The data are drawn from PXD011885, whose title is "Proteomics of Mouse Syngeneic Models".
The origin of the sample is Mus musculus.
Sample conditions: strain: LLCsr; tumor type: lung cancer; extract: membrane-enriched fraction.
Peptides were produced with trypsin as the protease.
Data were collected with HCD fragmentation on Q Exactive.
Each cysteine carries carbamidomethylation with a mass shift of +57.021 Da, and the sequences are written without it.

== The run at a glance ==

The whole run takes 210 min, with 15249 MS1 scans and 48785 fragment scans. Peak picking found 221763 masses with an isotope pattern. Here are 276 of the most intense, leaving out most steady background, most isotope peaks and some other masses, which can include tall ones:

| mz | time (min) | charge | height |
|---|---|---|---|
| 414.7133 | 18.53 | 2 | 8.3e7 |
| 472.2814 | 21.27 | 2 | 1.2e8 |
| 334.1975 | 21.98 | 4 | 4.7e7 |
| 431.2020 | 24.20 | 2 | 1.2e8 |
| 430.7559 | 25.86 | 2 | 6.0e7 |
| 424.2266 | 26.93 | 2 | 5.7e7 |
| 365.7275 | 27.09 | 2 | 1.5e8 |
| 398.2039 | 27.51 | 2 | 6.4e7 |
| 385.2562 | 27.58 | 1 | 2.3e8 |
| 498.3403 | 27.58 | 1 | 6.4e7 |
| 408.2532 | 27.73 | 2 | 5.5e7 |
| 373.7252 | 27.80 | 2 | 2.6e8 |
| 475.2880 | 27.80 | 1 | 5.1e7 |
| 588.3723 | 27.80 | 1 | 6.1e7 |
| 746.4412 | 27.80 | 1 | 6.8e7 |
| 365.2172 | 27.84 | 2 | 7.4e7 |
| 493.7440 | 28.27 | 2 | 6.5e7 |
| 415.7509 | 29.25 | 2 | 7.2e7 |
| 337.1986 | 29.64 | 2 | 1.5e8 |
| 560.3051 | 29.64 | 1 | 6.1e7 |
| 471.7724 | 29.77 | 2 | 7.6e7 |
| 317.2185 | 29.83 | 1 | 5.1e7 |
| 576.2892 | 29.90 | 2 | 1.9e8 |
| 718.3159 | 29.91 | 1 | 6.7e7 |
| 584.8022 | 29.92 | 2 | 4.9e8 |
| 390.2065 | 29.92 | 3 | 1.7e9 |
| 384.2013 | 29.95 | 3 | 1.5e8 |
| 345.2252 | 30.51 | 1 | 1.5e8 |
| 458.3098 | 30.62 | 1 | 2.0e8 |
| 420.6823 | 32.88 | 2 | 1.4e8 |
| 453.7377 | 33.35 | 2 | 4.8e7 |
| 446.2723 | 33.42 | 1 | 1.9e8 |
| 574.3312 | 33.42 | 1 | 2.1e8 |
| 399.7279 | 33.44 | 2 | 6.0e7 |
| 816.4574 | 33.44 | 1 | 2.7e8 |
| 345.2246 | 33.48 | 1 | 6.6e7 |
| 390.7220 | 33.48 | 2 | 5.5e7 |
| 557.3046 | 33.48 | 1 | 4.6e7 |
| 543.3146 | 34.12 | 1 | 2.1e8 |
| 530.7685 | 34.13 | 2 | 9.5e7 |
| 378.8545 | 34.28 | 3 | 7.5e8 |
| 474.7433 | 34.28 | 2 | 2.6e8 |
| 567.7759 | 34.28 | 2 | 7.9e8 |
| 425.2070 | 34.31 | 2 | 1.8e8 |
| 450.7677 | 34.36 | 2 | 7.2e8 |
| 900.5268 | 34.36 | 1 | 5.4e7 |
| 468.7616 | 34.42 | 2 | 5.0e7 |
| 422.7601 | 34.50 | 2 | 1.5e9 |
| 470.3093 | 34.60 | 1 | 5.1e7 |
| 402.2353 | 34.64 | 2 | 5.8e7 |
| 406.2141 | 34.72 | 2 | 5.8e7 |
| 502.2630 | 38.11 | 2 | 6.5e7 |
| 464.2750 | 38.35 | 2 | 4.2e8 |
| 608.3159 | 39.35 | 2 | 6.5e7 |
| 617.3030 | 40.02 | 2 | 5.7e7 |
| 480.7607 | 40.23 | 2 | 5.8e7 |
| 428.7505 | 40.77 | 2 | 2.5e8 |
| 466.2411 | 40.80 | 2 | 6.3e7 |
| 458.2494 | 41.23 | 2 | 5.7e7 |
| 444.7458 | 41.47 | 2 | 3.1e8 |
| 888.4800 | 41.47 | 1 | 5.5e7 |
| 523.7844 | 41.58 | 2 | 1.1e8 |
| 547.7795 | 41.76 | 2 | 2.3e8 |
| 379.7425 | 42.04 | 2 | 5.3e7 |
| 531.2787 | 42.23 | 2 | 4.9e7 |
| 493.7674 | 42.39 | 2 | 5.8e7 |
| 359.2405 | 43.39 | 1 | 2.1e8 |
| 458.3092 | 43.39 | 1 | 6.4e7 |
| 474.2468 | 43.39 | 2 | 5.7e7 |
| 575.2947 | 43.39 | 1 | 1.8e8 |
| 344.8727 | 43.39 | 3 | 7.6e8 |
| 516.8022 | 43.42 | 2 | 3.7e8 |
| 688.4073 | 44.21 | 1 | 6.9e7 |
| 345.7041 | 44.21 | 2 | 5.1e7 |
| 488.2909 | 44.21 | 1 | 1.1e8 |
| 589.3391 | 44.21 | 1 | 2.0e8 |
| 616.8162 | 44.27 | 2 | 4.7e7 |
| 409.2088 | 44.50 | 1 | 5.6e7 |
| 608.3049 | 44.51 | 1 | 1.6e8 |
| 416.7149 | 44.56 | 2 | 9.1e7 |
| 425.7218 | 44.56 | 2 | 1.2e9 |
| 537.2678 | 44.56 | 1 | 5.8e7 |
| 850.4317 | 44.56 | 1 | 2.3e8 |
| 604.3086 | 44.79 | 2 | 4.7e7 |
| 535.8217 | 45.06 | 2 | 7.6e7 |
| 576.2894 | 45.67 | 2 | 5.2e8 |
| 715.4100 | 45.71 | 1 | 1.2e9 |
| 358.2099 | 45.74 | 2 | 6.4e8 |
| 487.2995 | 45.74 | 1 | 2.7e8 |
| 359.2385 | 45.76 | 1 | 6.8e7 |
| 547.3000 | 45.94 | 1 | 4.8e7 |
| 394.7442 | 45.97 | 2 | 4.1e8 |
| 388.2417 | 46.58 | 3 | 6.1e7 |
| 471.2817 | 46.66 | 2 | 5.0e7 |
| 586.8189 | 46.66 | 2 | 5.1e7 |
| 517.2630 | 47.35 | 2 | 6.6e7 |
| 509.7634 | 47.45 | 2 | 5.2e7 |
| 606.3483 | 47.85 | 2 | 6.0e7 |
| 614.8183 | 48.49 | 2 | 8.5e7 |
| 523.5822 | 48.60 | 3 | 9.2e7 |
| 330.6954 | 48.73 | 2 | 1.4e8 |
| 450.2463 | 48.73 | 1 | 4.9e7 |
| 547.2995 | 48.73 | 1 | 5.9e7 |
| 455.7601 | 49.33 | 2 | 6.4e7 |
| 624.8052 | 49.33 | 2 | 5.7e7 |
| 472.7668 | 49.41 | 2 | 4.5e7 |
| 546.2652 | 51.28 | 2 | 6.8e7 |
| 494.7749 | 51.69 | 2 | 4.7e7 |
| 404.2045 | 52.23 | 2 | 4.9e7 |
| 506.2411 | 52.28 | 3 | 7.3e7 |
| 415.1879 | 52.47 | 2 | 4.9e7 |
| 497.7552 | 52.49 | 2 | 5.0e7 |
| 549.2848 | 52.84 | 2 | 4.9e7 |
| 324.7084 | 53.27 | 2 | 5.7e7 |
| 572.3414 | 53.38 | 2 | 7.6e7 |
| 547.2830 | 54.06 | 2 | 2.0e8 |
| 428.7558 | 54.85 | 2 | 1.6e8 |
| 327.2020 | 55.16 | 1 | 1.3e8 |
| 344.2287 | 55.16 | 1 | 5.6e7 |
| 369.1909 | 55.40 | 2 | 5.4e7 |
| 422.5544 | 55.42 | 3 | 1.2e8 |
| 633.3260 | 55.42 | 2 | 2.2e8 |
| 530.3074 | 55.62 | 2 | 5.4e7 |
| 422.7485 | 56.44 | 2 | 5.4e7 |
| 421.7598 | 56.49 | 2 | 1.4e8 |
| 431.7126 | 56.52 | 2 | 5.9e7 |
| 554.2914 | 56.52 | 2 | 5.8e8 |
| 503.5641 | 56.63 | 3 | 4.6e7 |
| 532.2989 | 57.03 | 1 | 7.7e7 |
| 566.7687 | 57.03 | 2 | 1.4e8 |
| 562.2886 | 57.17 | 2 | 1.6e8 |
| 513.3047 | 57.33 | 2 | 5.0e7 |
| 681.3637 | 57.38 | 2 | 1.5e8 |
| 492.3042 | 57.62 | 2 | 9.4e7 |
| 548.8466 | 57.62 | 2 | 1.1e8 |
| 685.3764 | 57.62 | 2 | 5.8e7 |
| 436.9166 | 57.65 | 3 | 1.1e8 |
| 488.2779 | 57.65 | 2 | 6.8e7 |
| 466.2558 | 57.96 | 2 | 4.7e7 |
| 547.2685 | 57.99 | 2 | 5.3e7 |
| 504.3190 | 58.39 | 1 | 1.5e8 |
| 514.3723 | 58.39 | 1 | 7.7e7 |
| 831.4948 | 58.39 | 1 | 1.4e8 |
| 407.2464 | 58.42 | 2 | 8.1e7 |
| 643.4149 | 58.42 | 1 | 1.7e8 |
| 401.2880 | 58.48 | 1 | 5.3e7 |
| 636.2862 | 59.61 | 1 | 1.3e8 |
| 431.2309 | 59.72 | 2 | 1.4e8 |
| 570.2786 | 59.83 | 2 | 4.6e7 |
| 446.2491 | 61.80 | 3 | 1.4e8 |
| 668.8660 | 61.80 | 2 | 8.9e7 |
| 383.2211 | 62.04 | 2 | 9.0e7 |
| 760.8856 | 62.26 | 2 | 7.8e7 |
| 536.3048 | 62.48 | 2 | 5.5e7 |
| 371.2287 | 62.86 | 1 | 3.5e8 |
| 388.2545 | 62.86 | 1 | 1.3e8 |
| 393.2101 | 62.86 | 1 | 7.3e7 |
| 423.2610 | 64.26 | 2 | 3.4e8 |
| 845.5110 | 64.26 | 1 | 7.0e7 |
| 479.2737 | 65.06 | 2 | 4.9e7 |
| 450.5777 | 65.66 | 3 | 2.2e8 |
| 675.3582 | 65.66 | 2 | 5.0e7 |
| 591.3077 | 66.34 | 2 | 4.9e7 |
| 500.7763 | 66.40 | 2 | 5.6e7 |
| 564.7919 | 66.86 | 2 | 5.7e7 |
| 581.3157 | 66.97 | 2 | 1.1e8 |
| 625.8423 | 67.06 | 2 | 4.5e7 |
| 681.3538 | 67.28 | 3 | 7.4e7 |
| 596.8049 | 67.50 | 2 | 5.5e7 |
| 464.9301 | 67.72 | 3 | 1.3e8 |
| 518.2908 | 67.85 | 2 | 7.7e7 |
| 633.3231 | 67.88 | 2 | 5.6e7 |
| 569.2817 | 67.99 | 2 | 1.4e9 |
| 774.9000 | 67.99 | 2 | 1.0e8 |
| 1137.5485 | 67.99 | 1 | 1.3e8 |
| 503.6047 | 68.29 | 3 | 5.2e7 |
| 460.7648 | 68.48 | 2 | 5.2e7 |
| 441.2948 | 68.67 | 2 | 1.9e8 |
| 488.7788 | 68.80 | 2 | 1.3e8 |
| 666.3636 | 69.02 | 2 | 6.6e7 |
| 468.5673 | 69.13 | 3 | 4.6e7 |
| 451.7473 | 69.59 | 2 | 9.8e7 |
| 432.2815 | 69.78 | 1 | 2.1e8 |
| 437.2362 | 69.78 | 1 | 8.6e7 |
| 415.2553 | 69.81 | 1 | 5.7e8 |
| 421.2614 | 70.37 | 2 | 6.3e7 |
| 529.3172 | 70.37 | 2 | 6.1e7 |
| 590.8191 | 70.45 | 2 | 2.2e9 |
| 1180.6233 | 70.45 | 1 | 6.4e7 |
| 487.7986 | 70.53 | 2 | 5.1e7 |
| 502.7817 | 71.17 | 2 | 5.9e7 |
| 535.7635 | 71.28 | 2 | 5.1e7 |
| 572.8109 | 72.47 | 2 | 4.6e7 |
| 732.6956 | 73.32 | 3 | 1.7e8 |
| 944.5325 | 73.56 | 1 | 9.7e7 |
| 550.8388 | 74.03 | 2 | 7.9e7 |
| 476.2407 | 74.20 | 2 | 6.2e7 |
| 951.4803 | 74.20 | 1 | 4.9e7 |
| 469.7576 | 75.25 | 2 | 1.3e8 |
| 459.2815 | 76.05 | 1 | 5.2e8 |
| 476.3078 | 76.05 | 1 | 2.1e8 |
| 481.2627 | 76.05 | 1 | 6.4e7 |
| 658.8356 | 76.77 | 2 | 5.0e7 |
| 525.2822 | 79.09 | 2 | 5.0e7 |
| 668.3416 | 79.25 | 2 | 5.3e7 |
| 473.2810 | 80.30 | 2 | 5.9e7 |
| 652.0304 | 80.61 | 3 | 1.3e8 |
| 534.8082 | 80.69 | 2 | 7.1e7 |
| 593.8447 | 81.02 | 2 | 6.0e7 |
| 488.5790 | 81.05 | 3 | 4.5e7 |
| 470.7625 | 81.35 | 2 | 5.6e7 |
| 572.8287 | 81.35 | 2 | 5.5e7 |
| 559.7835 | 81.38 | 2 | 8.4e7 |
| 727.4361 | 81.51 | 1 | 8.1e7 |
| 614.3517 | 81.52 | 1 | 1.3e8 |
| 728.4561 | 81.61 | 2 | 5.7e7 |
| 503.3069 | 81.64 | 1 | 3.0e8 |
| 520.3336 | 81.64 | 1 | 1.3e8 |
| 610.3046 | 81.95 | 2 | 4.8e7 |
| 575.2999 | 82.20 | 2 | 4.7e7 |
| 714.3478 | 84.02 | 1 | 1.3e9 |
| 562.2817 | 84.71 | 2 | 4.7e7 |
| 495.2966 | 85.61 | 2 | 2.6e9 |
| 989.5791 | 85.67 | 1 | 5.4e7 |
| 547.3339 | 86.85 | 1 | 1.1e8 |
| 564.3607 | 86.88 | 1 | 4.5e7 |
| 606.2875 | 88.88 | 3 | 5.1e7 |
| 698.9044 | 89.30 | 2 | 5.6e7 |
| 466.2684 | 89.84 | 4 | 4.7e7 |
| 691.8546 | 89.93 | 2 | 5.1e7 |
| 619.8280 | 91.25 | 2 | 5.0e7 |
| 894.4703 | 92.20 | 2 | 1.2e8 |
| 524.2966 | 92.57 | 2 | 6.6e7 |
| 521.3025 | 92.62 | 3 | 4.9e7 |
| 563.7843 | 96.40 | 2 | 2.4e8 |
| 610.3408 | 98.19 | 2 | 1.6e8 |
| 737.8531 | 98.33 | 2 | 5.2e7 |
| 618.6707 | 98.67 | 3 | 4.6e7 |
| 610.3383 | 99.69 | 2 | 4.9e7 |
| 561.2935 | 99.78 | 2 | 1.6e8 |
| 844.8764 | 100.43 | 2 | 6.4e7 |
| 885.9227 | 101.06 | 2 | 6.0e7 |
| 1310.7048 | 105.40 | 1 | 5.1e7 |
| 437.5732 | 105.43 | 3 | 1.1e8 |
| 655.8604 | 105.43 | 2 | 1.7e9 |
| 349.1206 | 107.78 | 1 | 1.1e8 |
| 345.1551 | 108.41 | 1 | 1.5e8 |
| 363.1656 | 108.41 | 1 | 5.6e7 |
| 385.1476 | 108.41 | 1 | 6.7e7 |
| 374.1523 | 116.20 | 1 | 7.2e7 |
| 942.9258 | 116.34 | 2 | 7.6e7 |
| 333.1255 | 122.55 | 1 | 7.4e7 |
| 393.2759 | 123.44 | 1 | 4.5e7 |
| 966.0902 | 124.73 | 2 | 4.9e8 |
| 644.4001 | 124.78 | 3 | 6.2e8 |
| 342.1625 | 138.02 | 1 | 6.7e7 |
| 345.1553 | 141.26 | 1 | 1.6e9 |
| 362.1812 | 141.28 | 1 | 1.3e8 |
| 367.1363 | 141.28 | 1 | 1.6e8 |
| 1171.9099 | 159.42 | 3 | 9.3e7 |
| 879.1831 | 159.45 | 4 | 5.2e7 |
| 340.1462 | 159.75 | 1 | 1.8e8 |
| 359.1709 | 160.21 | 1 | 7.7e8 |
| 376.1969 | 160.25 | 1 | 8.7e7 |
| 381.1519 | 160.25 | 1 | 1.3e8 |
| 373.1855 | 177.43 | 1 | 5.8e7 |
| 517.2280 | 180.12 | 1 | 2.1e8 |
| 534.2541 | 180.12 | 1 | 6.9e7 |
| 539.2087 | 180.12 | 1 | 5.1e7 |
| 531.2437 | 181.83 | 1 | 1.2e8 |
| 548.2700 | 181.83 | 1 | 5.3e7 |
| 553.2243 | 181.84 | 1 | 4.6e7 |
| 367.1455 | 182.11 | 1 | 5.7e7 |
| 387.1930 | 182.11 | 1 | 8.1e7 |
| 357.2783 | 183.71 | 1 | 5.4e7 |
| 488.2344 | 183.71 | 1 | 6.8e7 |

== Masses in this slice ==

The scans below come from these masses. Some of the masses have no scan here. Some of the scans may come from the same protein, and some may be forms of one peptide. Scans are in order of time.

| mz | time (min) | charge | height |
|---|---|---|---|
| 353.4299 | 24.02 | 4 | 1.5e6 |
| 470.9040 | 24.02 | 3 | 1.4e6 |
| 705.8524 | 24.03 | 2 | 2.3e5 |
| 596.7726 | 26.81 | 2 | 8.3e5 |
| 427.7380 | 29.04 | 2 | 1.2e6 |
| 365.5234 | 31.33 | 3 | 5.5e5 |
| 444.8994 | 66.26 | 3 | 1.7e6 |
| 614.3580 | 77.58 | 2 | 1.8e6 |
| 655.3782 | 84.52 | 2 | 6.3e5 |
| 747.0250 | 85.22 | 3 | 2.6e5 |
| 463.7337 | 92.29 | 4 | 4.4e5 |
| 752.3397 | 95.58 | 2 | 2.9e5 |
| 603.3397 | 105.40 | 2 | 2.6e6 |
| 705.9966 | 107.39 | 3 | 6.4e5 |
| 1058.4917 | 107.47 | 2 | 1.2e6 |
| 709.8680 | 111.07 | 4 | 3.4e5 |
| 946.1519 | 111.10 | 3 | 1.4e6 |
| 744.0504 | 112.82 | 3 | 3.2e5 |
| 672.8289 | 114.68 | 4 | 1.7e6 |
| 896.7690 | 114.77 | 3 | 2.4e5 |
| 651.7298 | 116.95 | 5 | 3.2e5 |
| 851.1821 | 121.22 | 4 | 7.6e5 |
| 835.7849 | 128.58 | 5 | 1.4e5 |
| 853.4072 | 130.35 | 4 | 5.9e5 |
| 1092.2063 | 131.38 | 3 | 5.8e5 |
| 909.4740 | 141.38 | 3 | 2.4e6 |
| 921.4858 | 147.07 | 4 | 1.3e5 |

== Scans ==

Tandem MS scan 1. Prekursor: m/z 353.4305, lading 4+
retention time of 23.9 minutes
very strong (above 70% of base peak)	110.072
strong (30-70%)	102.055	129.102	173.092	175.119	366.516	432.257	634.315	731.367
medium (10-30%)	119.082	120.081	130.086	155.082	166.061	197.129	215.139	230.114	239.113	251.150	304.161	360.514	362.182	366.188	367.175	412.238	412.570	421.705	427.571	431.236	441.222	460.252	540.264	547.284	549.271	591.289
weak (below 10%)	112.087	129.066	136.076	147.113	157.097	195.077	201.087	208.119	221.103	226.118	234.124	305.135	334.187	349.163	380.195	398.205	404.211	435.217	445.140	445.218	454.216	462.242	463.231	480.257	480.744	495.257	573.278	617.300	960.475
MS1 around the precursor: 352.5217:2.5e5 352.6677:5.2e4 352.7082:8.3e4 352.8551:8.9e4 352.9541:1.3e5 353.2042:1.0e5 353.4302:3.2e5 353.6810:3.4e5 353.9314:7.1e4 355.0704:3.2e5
Ions assigned: y1 +R = 175.119, y2 +E = 304.161, y3 +K = 432.257, y4 +D = 547.284, y5 +S = 634.315, y6 +P = 731.367, y6^2+ = 366.188, y8 +TQ = 960.475, y8^2+ = 480.744, y9^2+ +H = 549.271, y9^3+ = 366.516, y10^3+ +I = 404.211, b2 +AE = 201.087, b4^2+ +IH = 226.118, y3-NH3^2+ = 208.119, y7-NH3^2+ = 421.705, y9-H2O^2+ = 540.264, b7-H2O^2+ = 380.195, a2 = 173.092, int HT-H2O = 221.103, int TQ = 230.114, int HT = 239.113, int IH = 251.150, int HTQ-H2O = 349.163, int HTQ = 367.175, int IHTQ = 480.257, immonium E = 102.055, immonium H = 110.072, immonium R-NH3 = 112.087
Proposed peptide: AEIHTQPSDKER
Match confidence: 0.99

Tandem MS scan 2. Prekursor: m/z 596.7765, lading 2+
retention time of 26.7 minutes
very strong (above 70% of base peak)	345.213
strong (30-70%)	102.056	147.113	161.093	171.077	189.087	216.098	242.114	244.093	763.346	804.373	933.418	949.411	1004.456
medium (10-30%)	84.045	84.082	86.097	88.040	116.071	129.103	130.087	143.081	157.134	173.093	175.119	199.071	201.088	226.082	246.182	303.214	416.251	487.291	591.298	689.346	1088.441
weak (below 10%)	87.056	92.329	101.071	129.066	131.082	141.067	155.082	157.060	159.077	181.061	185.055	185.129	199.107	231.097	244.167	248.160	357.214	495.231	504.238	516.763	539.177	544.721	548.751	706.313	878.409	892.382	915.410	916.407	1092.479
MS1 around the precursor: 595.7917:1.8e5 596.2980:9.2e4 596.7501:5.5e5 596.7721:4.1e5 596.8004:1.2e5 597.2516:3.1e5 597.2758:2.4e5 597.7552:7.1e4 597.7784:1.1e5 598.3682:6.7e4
Ions assigned: y1 +K = 147.113, y2 +T = 248.160, y3 +P = 345.213, y4 +A = 416.251, y5 +A = 487.291, y7 +SD = 689.346, y8 +D = 804.373, y9 +E = 933.418, y10 +A = 1004.456, b2 +TS = 189.087, y1-H2O = 129.103, y1-NH3 = 130.087, y9-H2O = 915.410, b2-H2O = 171.077, b3-H2O = 242.114, a2 = 161.093, int SA-CO = 131.082, int SA-H2O = 141.067, int AA = 143.081, int SA = 159.077, int AE-CO = 173.093, int PT = 199.107, int AE = 201.088, immonium E-H2O = 84.045, immonium K-NH3 = 84.082, immonium D = 88.040, immonium E = 102.056, y9-H2O iso1 = 916.407
Proposed peptide: TSAEDSDAAPTK
Match confidence: 0.90

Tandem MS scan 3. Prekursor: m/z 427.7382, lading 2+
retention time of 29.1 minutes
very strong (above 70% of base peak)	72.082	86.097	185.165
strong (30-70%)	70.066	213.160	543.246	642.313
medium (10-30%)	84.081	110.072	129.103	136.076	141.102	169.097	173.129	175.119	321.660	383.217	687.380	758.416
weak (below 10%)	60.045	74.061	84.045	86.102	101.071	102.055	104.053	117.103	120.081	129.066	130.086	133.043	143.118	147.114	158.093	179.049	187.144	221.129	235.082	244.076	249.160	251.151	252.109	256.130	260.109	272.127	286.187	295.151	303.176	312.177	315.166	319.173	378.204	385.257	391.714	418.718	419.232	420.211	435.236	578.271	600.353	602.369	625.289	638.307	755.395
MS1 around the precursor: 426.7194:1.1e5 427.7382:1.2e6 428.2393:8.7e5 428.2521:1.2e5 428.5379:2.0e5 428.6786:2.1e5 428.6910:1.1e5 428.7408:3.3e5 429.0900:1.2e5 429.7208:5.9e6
Ions assigned: y1 +R = 175.119, y2 +H = 312.177, y3 +A = 383.217, y4 +C = 543.246, y4^2+ = 272.127, y5 +V = 642.313, y5^2+ = 321.660, y6 +L = 755.395, y6^2+ = 378.204, b2 +VL = 213.160, y1-NH3 = 158.093, y2-NH3 = 295.151, y5-NH3 = 625.289, a2 = 185.165, immonium V = 72.082, immonium L/I = 86.097, immonium H = 110.072, immonium C(cam) = 133.043
Proposed peptide: VLVCAHR
Match confidence: 0.99

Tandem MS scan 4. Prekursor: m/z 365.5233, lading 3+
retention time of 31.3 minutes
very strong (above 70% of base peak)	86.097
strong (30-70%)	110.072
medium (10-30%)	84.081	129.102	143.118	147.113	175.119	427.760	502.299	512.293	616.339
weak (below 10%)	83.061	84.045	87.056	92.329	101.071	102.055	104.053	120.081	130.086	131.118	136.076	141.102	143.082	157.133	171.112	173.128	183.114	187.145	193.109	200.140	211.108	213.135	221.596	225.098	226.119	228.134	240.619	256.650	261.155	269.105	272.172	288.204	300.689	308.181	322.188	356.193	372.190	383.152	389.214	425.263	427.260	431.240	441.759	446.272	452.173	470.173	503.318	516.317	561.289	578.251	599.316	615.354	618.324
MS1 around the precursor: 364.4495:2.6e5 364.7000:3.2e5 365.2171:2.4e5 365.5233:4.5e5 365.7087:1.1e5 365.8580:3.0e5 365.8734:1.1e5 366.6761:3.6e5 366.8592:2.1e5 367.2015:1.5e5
Ions assigned: y1 +R = 175.119, y2 +L = 288.204, y3 +H = 425.263, y3^2+ = 213.135, y4 +S = 512.293, y4^2+ = 256.650, b2 +HM = 269.105, b3 +N = 383.152, b4-H2O = 452.173, int SH = 225.098, immonium L/I = 86.097, immonium N = 87.056, immonium M = 104.053, immonium H = 110.072
Proposed peptide: HMNSLSHLR
Match confidence: 0.99

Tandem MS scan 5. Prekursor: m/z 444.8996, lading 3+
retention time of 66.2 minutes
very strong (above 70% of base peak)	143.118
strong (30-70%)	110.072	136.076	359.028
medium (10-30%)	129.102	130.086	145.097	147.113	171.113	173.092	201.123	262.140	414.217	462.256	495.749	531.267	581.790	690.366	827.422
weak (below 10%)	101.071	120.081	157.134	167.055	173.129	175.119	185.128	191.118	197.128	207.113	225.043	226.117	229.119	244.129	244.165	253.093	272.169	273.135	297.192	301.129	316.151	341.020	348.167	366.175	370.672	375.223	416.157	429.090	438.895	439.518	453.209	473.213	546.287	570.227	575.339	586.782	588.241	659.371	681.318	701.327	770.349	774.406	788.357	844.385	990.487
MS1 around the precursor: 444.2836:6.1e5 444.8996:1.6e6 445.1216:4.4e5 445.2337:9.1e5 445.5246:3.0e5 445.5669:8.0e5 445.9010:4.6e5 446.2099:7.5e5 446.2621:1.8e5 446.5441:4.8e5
Ions assigned: y1 +K = 147.113, y2 +D = 262.140, y3 +L = 375.223, y4 +S = 462.256, y5 +I = 575.339, y6 +D = 690.366, y7 +H = 827.422, y7^2+ = 414.217, y8 +Y = 990.487, y8^2+ = 495.749, y9^2+ +A = 531.267, y10^2+ +T = 581.790, b2 +GL = 171.113, y1-H2O = 129.102, y1-NH3 = 130.086, y2-H2O = 244.129, b7-H2O^2+ = 370.672, a2 = 143.118, a3 = 244.165, precursor-H2O^3+ = 438.895, int TA-CO = 145.097, int TA = 173.092, int IS-CO = 173.129, int IS = 201.123, int DI = 229.119, int HD = 253.093, int YH-CO = 273.135, int YH = 301.129, int DIS = 316.151, int HDI = 366.175, int YHD = 416.157, int HDIS = 453.209, int TAYH = 473.213, immonium H = 110.072, immonium Y = 136.076
Proposed peptide: GLTAYHDISLDK
Match confidence: 0.99

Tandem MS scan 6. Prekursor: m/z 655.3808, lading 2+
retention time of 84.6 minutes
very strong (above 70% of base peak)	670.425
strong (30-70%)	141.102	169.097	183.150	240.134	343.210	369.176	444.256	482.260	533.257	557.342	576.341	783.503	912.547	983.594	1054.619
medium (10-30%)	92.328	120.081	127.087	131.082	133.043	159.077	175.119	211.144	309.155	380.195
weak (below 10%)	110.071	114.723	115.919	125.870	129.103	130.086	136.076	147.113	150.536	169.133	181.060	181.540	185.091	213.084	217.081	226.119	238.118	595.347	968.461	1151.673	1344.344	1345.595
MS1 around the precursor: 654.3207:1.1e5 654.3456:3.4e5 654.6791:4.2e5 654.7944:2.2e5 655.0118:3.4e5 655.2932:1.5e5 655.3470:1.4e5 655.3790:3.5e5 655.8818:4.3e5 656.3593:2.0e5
Ions assigned: y1 +R = 175.119, y3 +PA = 343.210, y4 +T = 444.256, y5 +L = 557.342, y6 +L = 670.425, y7 +I = 783.503, y8 +E = 912.547, y9 +A = 983.594, y10 +A = 1054.619, y11 +P = 1151.673, y11^2+ = 576.341, b2 +SA = 159.077, b3-H2O = 238.118, b4-H2O = 309.155, b5-H2O = 380.195, a2 = 131.082, int AP-CO = 141.102, int AP = 169.097, int APA = 240.134, int PAAE = 369.176, int PAAEI = 482.260, int PAAEIL = 595.347
Proposed peptide: SAPAAEILLTPAR
Match confidence: 0.99

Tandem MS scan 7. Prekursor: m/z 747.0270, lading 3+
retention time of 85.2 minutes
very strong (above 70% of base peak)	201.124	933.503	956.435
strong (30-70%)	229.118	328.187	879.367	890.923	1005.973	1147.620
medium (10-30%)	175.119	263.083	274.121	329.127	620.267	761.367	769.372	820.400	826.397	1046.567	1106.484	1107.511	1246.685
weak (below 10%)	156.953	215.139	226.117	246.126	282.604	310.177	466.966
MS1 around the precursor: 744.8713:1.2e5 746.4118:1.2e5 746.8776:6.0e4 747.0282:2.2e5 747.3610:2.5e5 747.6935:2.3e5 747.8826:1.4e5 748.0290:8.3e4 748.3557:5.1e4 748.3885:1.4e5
Ions assigned: y2 +YK = 310.177, y14^2+ = 826.397, y15^2+ +E = 890.923, y16^2+ +M = 956.435, y17^2+ +V = 1005.973, b2 +DL = 229.118, b3 +V = 328.187, y9-NH3 = 1106.484, a2 = 201.124
Proposed peptide: DLVMEDTGVRNEAQEEIYK
Match confidence: 0.90

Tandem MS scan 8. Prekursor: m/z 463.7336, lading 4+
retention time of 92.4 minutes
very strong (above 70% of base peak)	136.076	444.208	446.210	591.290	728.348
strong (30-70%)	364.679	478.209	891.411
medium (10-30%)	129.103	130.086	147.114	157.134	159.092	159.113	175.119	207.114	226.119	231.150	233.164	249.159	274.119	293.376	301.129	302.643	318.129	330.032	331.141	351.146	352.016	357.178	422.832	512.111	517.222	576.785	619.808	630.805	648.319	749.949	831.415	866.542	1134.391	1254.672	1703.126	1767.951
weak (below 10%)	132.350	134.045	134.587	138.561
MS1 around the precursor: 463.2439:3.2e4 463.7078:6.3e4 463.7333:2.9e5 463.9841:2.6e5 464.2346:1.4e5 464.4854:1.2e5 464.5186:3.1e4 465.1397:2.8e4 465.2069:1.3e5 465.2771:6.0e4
Ions assigned: y1 +K = 147.114, y4 +CNG = 478.209, y5 +L = 591.290, y6 +H = 728.348, y6^2+ = 364.679, y7 +Y = 891.411, y7^2+ = 446.210, y10^2+ +SFI = 619.808, y11^2+ +G = 648.319, b4 = 444.208, y1-H2O = 129.103, y1-NH3 = 130.086, b2-H2O = 226.119, int LC = 274.119, int YH = 301.129, immonium Y = 136.076
Proposed peptide: DKEALGSFIYHLCNGK
Match confidence: 0.99

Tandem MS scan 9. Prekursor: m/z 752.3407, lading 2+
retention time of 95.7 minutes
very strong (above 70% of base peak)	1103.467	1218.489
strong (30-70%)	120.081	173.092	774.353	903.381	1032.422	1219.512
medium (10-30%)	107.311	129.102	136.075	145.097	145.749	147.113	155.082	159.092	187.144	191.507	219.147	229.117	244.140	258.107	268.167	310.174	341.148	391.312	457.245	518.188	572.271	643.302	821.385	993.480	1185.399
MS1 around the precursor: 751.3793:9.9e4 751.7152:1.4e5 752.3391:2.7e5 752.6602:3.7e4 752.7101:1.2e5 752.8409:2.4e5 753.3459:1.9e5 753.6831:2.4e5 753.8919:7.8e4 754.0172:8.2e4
Ions assigned: y1 +K = 147.113, y2 +Y = 310.174, y3 +F = 457.245, y4 +D = 572.271, y5 +A = 643.302, y6 +M = 774.353, y7 +E = 903.381, y8 +E = 1032.422, y9 +A = 1103.467, y10 +D = 1218.489, b2 +AT = 173.092, y1-H2O = 129.102, b2-H2O = 155.082, b3-H2O = 268.167, a2 = 145.097, int LD = 229.117, immonium F = 120.081, immonium Y = 136.075
Proposed peptide: ATLDAEEMADFYK
Match confidence: 0.99

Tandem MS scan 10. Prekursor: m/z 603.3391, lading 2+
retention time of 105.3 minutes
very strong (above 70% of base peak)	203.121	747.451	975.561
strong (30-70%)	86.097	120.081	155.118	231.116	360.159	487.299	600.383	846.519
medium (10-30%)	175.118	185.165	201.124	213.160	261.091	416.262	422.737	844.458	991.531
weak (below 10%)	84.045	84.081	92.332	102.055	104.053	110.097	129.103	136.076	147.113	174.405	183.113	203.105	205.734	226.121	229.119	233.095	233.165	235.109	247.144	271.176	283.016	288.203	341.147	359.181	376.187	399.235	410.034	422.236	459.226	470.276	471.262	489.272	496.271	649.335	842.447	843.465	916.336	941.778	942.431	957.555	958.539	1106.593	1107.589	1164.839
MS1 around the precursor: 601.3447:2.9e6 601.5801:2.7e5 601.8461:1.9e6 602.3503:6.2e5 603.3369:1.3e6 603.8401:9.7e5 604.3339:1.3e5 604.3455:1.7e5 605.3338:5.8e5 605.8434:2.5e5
Ions assigned: y1 +R = 175.118, y2 +L = 288.203, y3 +Q = 416.262, y4 +A = 487.299, y5 +L = 600.383, y6 +F = 747.451, y7 +V = 846.519, y8 +E = 975.561, y9 +M = 1106.593, b2 +VM = 231.116, b3 +E = 360.159, b4 +V = 459.226, y2-NH3 = 271.176, y3-NH3 = 399.235, y4-NH3 = 470.276, y8-H2O = 957.555, y8-NH3 = 958.539, a2 = 203.121, int EV-CO = 201.124, int EV = 229.119, int ME-CO = 233.095, int VF = 247.144, int ME = 261.091, int EVF = 376.187, int EVFL = 489.272, immonium E-H2O = 84.045, immonium L/I = 86.097, immonium E = 102.055, immonium M = 104.053, immonium F = 120.081
Proposed peptide: VMEVFLAQLR
Match confidence: 0.99

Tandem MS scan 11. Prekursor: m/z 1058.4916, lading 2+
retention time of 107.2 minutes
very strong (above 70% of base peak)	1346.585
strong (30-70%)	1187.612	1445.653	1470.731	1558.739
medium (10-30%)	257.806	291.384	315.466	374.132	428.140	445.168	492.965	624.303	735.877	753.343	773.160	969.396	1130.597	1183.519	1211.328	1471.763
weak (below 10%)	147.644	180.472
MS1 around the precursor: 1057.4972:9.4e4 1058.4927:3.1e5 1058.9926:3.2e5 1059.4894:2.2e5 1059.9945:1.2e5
Ions assigned: y5 = 624.303, y6 +E = 753.343, y10 = 1183.519, y11 +Y = 1346.585, y12 +V = 1445.653, y13 +L = 1558.739, b4 = 374.132, b5 +A = 445.168, b5-NH3 = 428.140
Proposed peptide: DSNGAILVYDVTDEDSFQK
Match confidence: 0.90

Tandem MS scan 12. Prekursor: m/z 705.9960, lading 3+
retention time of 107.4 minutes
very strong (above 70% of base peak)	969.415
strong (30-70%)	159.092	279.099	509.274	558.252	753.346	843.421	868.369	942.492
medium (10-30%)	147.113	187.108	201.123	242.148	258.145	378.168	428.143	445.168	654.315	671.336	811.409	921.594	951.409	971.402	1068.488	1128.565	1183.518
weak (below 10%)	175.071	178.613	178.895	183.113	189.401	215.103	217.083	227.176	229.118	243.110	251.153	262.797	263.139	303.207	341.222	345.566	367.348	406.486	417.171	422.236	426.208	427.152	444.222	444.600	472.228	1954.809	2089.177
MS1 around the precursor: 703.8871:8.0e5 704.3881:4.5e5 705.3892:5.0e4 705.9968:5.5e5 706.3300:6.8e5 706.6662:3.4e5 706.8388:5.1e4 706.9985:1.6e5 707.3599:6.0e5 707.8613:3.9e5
The same neutral mass as scan 11, at another charge and at about the same time. Shared peaks include scan 11's b5, y6 and y10.
Ions assigned: y1 +K = 147.113, y3 +FQ = 422.236, y4 +S = 509.274, y6 +ED = 753.346, y7 +D = 868.369, y8 +T = 969.415, y9 +V = 1068.488, y10 +D = 1183.518, b5 = 445.168, b6 +I = 558.252, b7 +L = 671.336, y2-NH3 = 258.145, y8-H2O = 951.409, b5-NH3 = 428.143, b7-NH3 = 654.315, a2 = 175.071, a5 = 417.171, int VT-H2O = 183.113, int DV-CO = 187.108, int VT = 201.123, int DV = 215.103, int TD = 217.083, int IL = 227.176, int GAI = 242.148, int NGA = 243.110, int VY = 263.139, int YD = 279.099, int VYD = 378.168
Proposed peptide: DSNGAILVYDVTDEDSFQK
Match confidence: 0.99

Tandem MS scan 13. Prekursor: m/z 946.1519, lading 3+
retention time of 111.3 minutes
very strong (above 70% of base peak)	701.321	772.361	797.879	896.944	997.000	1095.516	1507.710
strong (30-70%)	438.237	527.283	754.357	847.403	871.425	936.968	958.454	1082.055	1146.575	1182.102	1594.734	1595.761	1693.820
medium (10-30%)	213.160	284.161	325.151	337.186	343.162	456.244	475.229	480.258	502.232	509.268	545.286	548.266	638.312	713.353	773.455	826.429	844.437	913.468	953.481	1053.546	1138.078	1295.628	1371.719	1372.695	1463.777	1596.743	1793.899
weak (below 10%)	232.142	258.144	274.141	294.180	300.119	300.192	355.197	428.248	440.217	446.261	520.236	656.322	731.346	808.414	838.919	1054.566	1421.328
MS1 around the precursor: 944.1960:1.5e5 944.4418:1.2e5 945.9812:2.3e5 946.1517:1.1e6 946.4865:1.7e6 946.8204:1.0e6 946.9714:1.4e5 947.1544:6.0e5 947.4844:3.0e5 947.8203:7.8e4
Ions assigned: y2 +GR = 232.142, y4 +NE = 475.229, y6 +PE = 701.321, y7 +A = 772.361, y8 +V = 871.425, y9 +S = 958.454, y10 +H = 1095.516, y10^2+ = 548.266, y12 +SI = 1295.628, y14 +PD = 1507.710, y14^2+ = 754.357, y15 +S = 1594.734, y15^2+ = 797.879, y16 +V = 1693.820, y16^2+ = 847.403, y17^2+ +V = 896.944, y18^2+ +L = 953.481, y19^2+ +S = 997.000, y20^2+ +L = 1053.546, y21^2+ +G = 1082.055, y22^2+ +E = 1146.575, y23^2+ +A = 1182.102, b3 +TAT = 274.141, b6 +SLA = 545.286, b8 +EG = 731.346, b9 +L = 844.437, y22-NH3^2+ = 1138.078, b4-H2O = 343.162, b5-H2O = 456.244, b6-H2O = 527.283, b7-H2O = 656.322, b8-H2O = 713.353, b9-H2O = 826.429, b10-H2O = 913.468, int LV = 213.160, int GLS = 258.144, int VSP = 284.161, int SPD = 300.119, int SLV = 300.192, int SVAP = 355.197
Proposed peptide: TATSLAEGLSLVVSPDSIHSVAPENEGR
Match confidence: 0.99

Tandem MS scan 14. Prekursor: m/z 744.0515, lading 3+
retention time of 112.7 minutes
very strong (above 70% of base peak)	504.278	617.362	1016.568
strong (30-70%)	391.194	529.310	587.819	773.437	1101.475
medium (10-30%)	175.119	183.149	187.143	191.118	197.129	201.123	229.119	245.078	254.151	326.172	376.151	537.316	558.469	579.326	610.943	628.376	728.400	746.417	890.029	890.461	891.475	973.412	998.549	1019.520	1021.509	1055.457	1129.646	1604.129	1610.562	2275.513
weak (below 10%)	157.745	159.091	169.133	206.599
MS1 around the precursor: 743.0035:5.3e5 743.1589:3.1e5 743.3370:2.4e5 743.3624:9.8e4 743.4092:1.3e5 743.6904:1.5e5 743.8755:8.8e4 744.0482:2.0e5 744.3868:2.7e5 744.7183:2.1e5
Ions assigned: y1 +R = 175.119, y3 +SE = 391.194, y4 +L = 504.278, y5 +L = 617.362, y9 = 1016.568, y10 +L = 1129.646, b8 = 973.412, b9 +Q = 1101.475, y6-NH3 = 728.400, a2 = 191.118, int LS = 201.123, immonium W = 159.091
Proposed peptide: AFNSHTWEQLGTLQLLSER
Match confidence: 0.90

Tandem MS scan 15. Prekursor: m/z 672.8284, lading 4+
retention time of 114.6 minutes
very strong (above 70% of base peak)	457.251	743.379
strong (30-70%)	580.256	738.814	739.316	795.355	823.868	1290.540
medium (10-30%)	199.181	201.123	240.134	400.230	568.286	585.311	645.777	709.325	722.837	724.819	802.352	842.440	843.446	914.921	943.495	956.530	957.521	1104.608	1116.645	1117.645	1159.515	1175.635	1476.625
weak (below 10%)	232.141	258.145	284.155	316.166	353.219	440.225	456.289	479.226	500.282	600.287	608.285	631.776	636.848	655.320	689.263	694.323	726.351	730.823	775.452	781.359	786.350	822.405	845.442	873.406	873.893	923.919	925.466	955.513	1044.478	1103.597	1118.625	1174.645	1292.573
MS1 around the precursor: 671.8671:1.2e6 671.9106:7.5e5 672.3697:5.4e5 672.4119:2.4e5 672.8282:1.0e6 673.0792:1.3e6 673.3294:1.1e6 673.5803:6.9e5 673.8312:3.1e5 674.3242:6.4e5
Ions assigned: y2 +GR = 232.141, y4 +PA = 400.230, y5 +G = 457.251, y6 +Q = 585.311, y8 +AS = 743.379, y9 +V = 842.440, y10 +T = 943.495, b6 = 689.263, b7 +I = 802.352, b9 +IE = 1044.478, b10^2+ +D = 580.256, b11 +M = 1290.540, b11^2+ = 645.777, b12 +W = 1476.625, b12^2+ = 738.814, b13^2+ +L = 795.355, b14^2+ +G = 823.868, b15^2+ +V = 873.406, b16^2+ +T = 923.919, y5-NH3 = 440.225, y6-NH3 = 568.286, y7-NH3 = 655.320, y8-NH3 = 726.351, b13-H2O^2+ = 786.350, b16-H2O^2+ = 914.921, int VT = 201.123, int GVT-H2O = 240.134, int GVT = 258.145, int PDHHI = 600.287, b12^2+ iso1 = 739.316, y9 iso1 = 843.446
Proposed peptide: SDPDHHIIEDMWLGVTVASQGPAGR
Match confidence: 0.99

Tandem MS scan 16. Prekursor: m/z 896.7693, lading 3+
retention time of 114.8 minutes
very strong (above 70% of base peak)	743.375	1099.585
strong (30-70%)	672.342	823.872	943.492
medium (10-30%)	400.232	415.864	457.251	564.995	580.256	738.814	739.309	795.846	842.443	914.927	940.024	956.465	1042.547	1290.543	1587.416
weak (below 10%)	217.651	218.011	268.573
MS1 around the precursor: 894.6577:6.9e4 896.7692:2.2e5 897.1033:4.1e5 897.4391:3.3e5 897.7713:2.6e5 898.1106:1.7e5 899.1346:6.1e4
Same neutral mass as scan 15, in a different charge state and at about the same time. Recurring here: scan 15's b11, b12^2+, b14^2+, y4, y5, y8, y9 and y10.
Ions assigned: y4 = 400.232, y5 +G = 457.251, y7 +SQ = 672.342, y8 +A = 743.375, y9 +V = 842.443, y10 +T = 943.492, y11 +V = 1042.547, y12 +G = 1099.585, b10^2+ = 580.256, b11 +M = 1290.543, b12^2+ +W = 738.814, b14^2+ +LG = 823.872, b16-H2O^2+ = 914.927, b12^2+ iso1 = 739.309
Proposed peptide: SDPDHHIIEDMWLGVTVASQGPAGR
Match confidence: 0.90

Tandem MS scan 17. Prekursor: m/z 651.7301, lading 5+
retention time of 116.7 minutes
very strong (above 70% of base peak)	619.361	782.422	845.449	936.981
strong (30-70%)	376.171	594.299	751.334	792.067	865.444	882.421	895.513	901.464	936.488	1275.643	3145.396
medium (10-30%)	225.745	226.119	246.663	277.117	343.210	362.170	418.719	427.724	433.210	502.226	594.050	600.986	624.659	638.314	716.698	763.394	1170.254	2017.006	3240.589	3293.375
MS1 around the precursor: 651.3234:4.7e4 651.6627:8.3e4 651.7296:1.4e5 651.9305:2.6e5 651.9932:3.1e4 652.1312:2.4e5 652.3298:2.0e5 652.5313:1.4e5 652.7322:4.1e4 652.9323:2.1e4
Ions assigned: y5 = 619.361, y6 +Y = 782.422, y7 +L = 895.513, y10 +NEH = 1275.643, y12^2+ +HL = 763.394, y14^2+ +GF = 865.444, y15^3+ +A = 600.986, y16^2+ +A = 936.488, y16^3+ = 624.659, y18^3+ +FE = 716.698, b9 = 882.421, b8-H2O = 751.334, b8-H2O^2+ = 376.171, int PGA = 226.119, int FE = 277.117
Proposed peptide: SGTIGSHELPGAFEAAGFHLNEHLYSMIIR
Match confidence: 0.90

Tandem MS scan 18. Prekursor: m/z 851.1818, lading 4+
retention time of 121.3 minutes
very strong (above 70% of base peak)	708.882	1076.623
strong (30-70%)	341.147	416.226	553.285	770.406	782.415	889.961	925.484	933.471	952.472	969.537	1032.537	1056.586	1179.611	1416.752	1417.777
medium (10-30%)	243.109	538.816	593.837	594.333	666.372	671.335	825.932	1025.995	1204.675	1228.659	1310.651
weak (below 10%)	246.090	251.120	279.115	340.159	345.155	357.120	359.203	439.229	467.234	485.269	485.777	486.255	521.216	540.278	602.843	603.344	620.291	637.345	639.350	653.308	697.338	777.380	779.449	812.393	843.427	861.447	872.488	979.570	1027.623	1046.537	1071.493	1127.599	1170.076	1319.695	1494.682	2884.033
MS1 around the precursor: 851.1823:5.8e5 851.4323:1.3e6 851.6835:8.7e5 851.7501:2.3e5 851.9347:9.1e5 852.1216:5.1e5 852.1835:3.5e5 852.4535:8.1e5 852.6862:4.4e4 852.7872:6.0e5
Ions assigned: y3 +PSR = 359.203, y4 +G = 416.226, y5 +H = 553.285, y6 +L = 666.372, y7 +L = 779.449, y9 +SL = 979.570, y10 +P = 1076.623, y10^2+ = 538.816, y11 +Q = 1204.675, y11^2+ = 602.843, y12 +D = 1319.695, y13 +P = 1416.752, y13^2+ = 708.882, y14^2+ +F = 782.415, y15^2+ +S = 825.932, y16^2+ +A = 861.447, y17^2+ +G = 889.961, y18^2+ +A = 925.484, y20^2+ +NQ = 1046.537, b4 = 486.255, b7 +GGA = 671.335, b8 +V = 770.406, b9 +Y = 933.471, b9^2+ = 467.234, b10 +V = 1032.537, b11 +F = 1179.611, b12 +M = 1310.651, b15^2+ +NQA = 812.393, y11-H2O^2+ = 593.837, y11-NH3^2+ = 594.333, int NQ = 243.109, int MN = 246.090, int FM-CO = 251.120, int FM = 279.115, int PDQ = 341.147, int FMNQ = 521.216, y11^2+ iso1 = 603.344
Proposed peptide: KEEVGGAVYVFMNQAGASFPDQPSLLLHGPSR
Match confidence: 0.99

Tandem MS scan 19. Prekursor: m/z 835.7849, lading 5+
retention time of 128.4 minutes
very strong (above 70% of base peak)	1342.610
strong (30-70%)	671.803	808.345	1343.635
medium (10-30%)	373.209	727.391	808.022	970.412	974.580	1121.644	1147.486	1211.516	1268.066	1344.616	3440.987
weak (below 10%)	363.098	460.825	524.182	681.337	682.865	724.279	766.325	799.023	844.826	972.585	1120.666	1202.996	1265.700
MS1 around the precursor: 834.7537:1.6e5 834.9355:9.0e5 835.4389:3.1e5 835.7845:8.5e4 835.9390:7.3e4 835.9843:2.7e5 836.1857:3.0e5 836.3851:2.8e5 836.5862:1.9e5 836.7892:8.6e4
Ions assigned: y3 +PEK = 373.209, y11 = 1342.610, y11^2+ = 671.803, b3 +CSD = 363.098, b21^2+ = 1147.486, b22^2+ +Q = 1211.516, b22^3+ = 808.022, b23^2+ +L = 1268.066, b13-H2O^2+ = 724.279, b22-NH3^2+ = 1202.996
Proposed peptide: CSDYDSDGSHDLIGTFHTTLAQLQAVPAEFECVHPEK
Match confidence: 0.60

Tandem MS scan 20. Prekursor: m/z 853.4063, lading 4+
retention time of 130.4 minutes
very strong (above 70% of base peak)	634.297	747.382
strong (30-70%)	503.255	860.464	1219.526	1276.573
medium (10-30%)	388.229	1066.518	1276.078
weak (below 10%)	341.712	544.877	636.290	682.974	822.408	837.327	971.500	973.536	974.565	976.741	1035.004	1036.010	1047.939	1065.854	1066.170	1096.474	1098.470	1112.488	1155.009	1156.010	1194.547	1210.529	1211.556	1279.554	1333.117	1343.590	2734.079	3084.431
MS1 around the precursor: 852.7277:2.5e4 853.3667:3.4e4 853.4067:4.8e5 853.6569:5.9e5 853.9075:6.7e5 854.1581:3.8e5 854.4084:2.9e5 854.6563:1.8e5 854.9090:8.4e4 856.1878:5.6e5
Ions assigned: y3 +NVR = 388.229, y4 +D = 503.255, y5 +M = 634.297, y6 +L = 747.382, y7 +L = 860.464, y8 +L = 973.536, y17^2+ = 1035.004, y27^3+ = 1065.854, b6 = 636.290, b11 = 1211.556, b18^2+ = 1047.939, b19^2+ +T = 1098.470, b20^2+ +L = 1155.009, b21^2+ +E = 1219.526, b22^2+ +L = 1276.078, b21-H2O^2+ = 1210.529, b22^2+ iso1 = 1276.573
Proposed peptide: SQSSVFHGFFSMPETHCQTLELLLMDNVR
Match confidence: 0.90

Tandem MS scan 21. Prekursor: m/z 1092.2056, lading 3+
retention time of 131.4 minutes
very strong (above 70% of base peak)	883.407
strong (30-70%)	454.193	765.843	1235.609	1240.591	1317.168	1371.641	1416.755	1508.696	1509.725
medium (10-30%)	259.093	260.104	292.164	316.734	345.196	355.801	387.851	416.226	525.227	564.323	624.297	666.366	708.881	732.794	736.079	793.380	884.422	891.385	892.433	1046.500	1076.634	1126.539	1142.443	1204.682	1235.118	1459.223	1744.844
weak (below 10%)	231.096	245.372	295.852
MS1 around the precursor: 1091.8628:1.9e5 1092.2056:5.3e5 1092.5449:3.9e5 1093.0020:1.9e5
Against scan 18, the neutral mass is about 127.10 Da lighter. The peaks in common include scan 18's y4, y6, y10, y11, y13 and y13^2+.
Ions assigned: y4 = 416.226, y6 +LH = 666.366, y10 = 1076.634, y11 +Q = 1204.682, y13 +PD = 1416.755, y13^2+ = 708.881, y23^2+ = 1235.609, y24^2+ +Y = 1317.168, y28^2+ = 1459.223, b2 +EE = 259.093, b5-H2O = 454.193, b6-H2O = 525.227, b7-H2O = 624.297, a2 = 231.096
Proposed peptide: EEVGGAVYVFMN(+0.98)QAGASFPDQPSLLLHGPSR
Match confidence: 0.60
Could also be: EEVGGAVYVFMNQAGASFPDQPSLLLHGPSR with an M+1 precursor (0.10); EEVGGAVYVFMNQ(+0.98)AGASFPDQPSLLLHGPSR (0.10)

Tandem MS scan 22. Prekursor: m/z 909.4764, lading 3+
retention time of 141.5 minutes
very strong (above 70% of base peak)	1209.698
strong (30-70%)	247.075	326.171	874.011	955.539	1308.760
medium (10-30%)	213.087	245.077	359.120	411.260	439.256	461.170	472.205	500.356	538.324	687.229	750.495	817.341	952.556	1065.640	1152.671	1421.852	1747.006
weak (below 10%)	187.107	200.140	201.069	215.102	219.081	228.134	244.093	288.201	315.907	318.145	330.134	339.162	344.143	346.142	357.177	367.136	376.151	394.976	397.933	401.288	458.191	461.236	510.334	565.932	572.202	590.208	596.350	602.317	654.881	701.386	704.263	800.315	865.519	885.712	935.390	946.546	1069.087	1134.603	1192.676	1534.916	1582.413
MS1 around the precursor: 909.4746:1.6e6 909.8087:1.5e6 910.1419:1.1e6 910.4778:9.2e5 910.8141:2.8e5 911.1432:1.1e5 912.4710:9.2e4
Ions assigned: y2 +LR = 288.201, y3 +L = 401.288, y4 +V = 500.356, y6 +HI = 750.495, y7 +D = 865.519, y8 +S = 952.556, y9 +L = 1065.640, y10 +S = 1152.671, y11 +G = 1209.698, y12 +V = 1308.760, y12^2+ = 654.881, y13 +L = 1421.852, y14 +L = 1534.916, y16 +PD = 1747.006, y16^2+ = 874.011, y17^2+ +Y = 955.539, y19^2+ +NL = 1069.087, b2 +MD = 247.075, b3 +V = 346.142, b4 +D = 461.170, b5 +E = 590.208, b6 +N = 704.263, b7 +L = 817.341, y11-NH3 = 1192.676, y11-H2O^2+ = 596.350, y17-H2O^2+ = 946.546, b5-H2O = 572.202, b6-NH3 = 687.229, b7-NH3 = 800.315, a2 = 219.081, a3 = 318.145, int DV-CO = 187.107, int NL-CO = 200.140, int PD = 213.087, int DV = 215.102, int NL = 228.134, int EN = 244.093, int DE = 245.077, int PDL = 326.171, int VDE = 344.143, int ENL = 357.177, int DEN = 359.120, int YPD = 376.151, int PDLL = 439.256, int VDEN = 458.191, int DENL = 472.205, int PDLLV = 538.324
Proposed peptide: MDVDENLYPDLLVGSLSDHIVLLR
Match confidence: 0.99

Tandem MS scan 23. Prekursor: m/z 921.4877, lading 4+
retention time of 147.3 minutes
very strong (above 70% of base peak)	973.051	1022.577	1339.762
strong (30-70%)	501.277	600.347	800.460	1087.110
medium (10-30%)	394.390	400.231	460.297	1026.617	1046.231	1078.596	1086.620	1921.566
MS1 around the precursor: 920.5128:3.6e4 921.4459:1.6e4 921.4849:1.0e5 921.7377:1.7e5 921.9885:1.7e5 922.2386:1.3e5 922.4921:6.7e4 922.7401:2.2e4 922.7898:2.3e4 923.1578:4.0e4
Ions assigned: y4 = 400.231, y5 +T = 501.277, y6 +V = 600.347, y8 +TV = 800.460, y10 +II = 1026.617, y13 +PTD = 1339.762, y19^2+ = 973.051, y20^2+ +V = 1022.577, y21^2+ +Q = 1086.620
Proposed peptide: GSEEQGNLYIGYTVQVGNAILHPTDIITVVTGAPR
Match confidence: 0.90

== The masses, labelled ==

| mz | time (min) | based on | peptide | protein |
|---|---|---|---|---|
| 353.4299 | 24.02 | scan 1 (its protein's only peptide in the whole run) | AEIHTQPSDKER | Uncharacterized protein (Q8BR82) (rests on one peptide) |
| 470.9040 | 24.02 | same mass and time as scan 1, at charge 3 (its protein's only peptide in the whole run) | AEIHTQPSDKER | Uncharacterized protein (Q8BR82) (rests on one peptide) |
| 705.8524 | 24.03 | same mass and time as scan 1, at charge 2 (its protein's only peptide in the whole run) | AEIHTQPSDKER | Uncharacterized protein (Q8BR82) (rests on one peptide) |
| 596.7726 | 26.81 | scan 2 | TSAEDSDAAPTK | Gnl2 |
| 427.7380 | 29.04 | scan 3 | VLVCAHR | Itga3 |
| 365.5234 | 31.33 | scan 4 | HMNSLSHLR | Lemd3 |
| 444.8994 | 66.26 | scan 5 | GLTAYHDISLDK | Itm2c |
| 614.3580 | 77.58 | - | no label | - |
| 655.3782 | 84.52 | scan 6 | SAPAAEILLTPAR | Itm2c |
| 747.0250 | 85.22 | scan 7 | DLVMEDTGVRNEAQEEIYK | Gnl2 |
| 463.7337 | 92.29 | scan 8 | DKEALGSFIYHLCNGK | Itm2c |
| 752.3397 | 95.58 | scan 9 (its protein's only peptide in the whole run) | ATLDAEEMADFYK | Coa8 (rests on one peptide) |
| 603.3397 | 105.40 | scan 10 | VMEVFLAQLR | Pigs |
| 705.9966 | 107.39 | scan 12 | DSNGAILVYDVTDEDSFQK | Rab21 |
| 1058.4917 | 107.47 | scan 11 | DSNGAILVYDVTDEDSFQK | Rab21 |
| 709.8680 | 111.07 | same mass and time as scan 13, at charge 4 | TATSLAEGLSLVVSPDSIHSVAPENEGR | Tmem43 |
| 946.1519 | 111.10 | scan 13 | TATSLAEGLSLVVSPDSIHSVAPENEGR | Tmem43 |
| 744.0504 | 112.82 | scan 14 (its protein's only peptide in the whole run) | AFNSHTWEQLGTLQLLSER | Abhd14a (rests on one peptide) |
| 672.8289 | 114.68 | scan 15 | SDPDHHIIEDMWLGVTVASQGPAGR | Itga3 |
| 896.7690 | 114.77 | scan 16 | SDPDHHIIEDMWLGVTVASQGPAGR | Itga3 |
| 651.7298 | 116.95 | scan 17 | SGTIGSHELPGAFEAAGFHLNEHLYSMIIR | Capns1 |
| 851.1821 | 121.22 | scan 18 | KEEVGGAVYVFMNQAGASFPDQPSLLLHGPSR | Itga3 |
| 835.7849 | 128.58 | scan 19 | CSDYDSDGSHDLIGTFHTTLAQLQAVPAEFECVHPEK (uncertain) | Cpne1, if the peptide is right |
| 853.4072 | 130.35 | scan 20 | SQSSVFHGFFSMPETHCQTLELLLMDNVR | Itga3 |
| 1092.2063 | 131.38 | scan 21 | EEVGGAVYVFMN(+0.98)QAGASFPDQPSLLLHGPSR (uncertain) | Itga3, if the peptide is right |
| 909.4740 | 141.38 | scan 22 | MDVDENLYPDLLVGSLSDHIVLLR | Itga3 |
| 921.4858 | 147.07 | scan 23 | GSEEQGNLYIGYTVQVGNAILHPTDIITVVTGAPR | Itga3 |

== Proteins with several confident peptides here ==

- Scans 2 and 7: 2 peptides of Nucleolar GTP-binding protein 2 (Gnl2, Q99LH1). These scans cover residues 181-199 and 642-653 of its 728 residues.
- Scans 3, 15, 16, 18, 20, 22 and 23: 6 peptides of Integrin alpha-3 (Itga3, Q62470). These scans cover residues 112-143, 241-275, 336-367, 439-462 and 535-563 of its 1053 residues. Scan 21 may belong here too.
- Scans 5, 6 and 8: 3 peptides of Integral membrane protein 2C (Itm2c, Q91VK4). These scans cover residues 30-42, 153-164 and 212-227 of its 269 residues.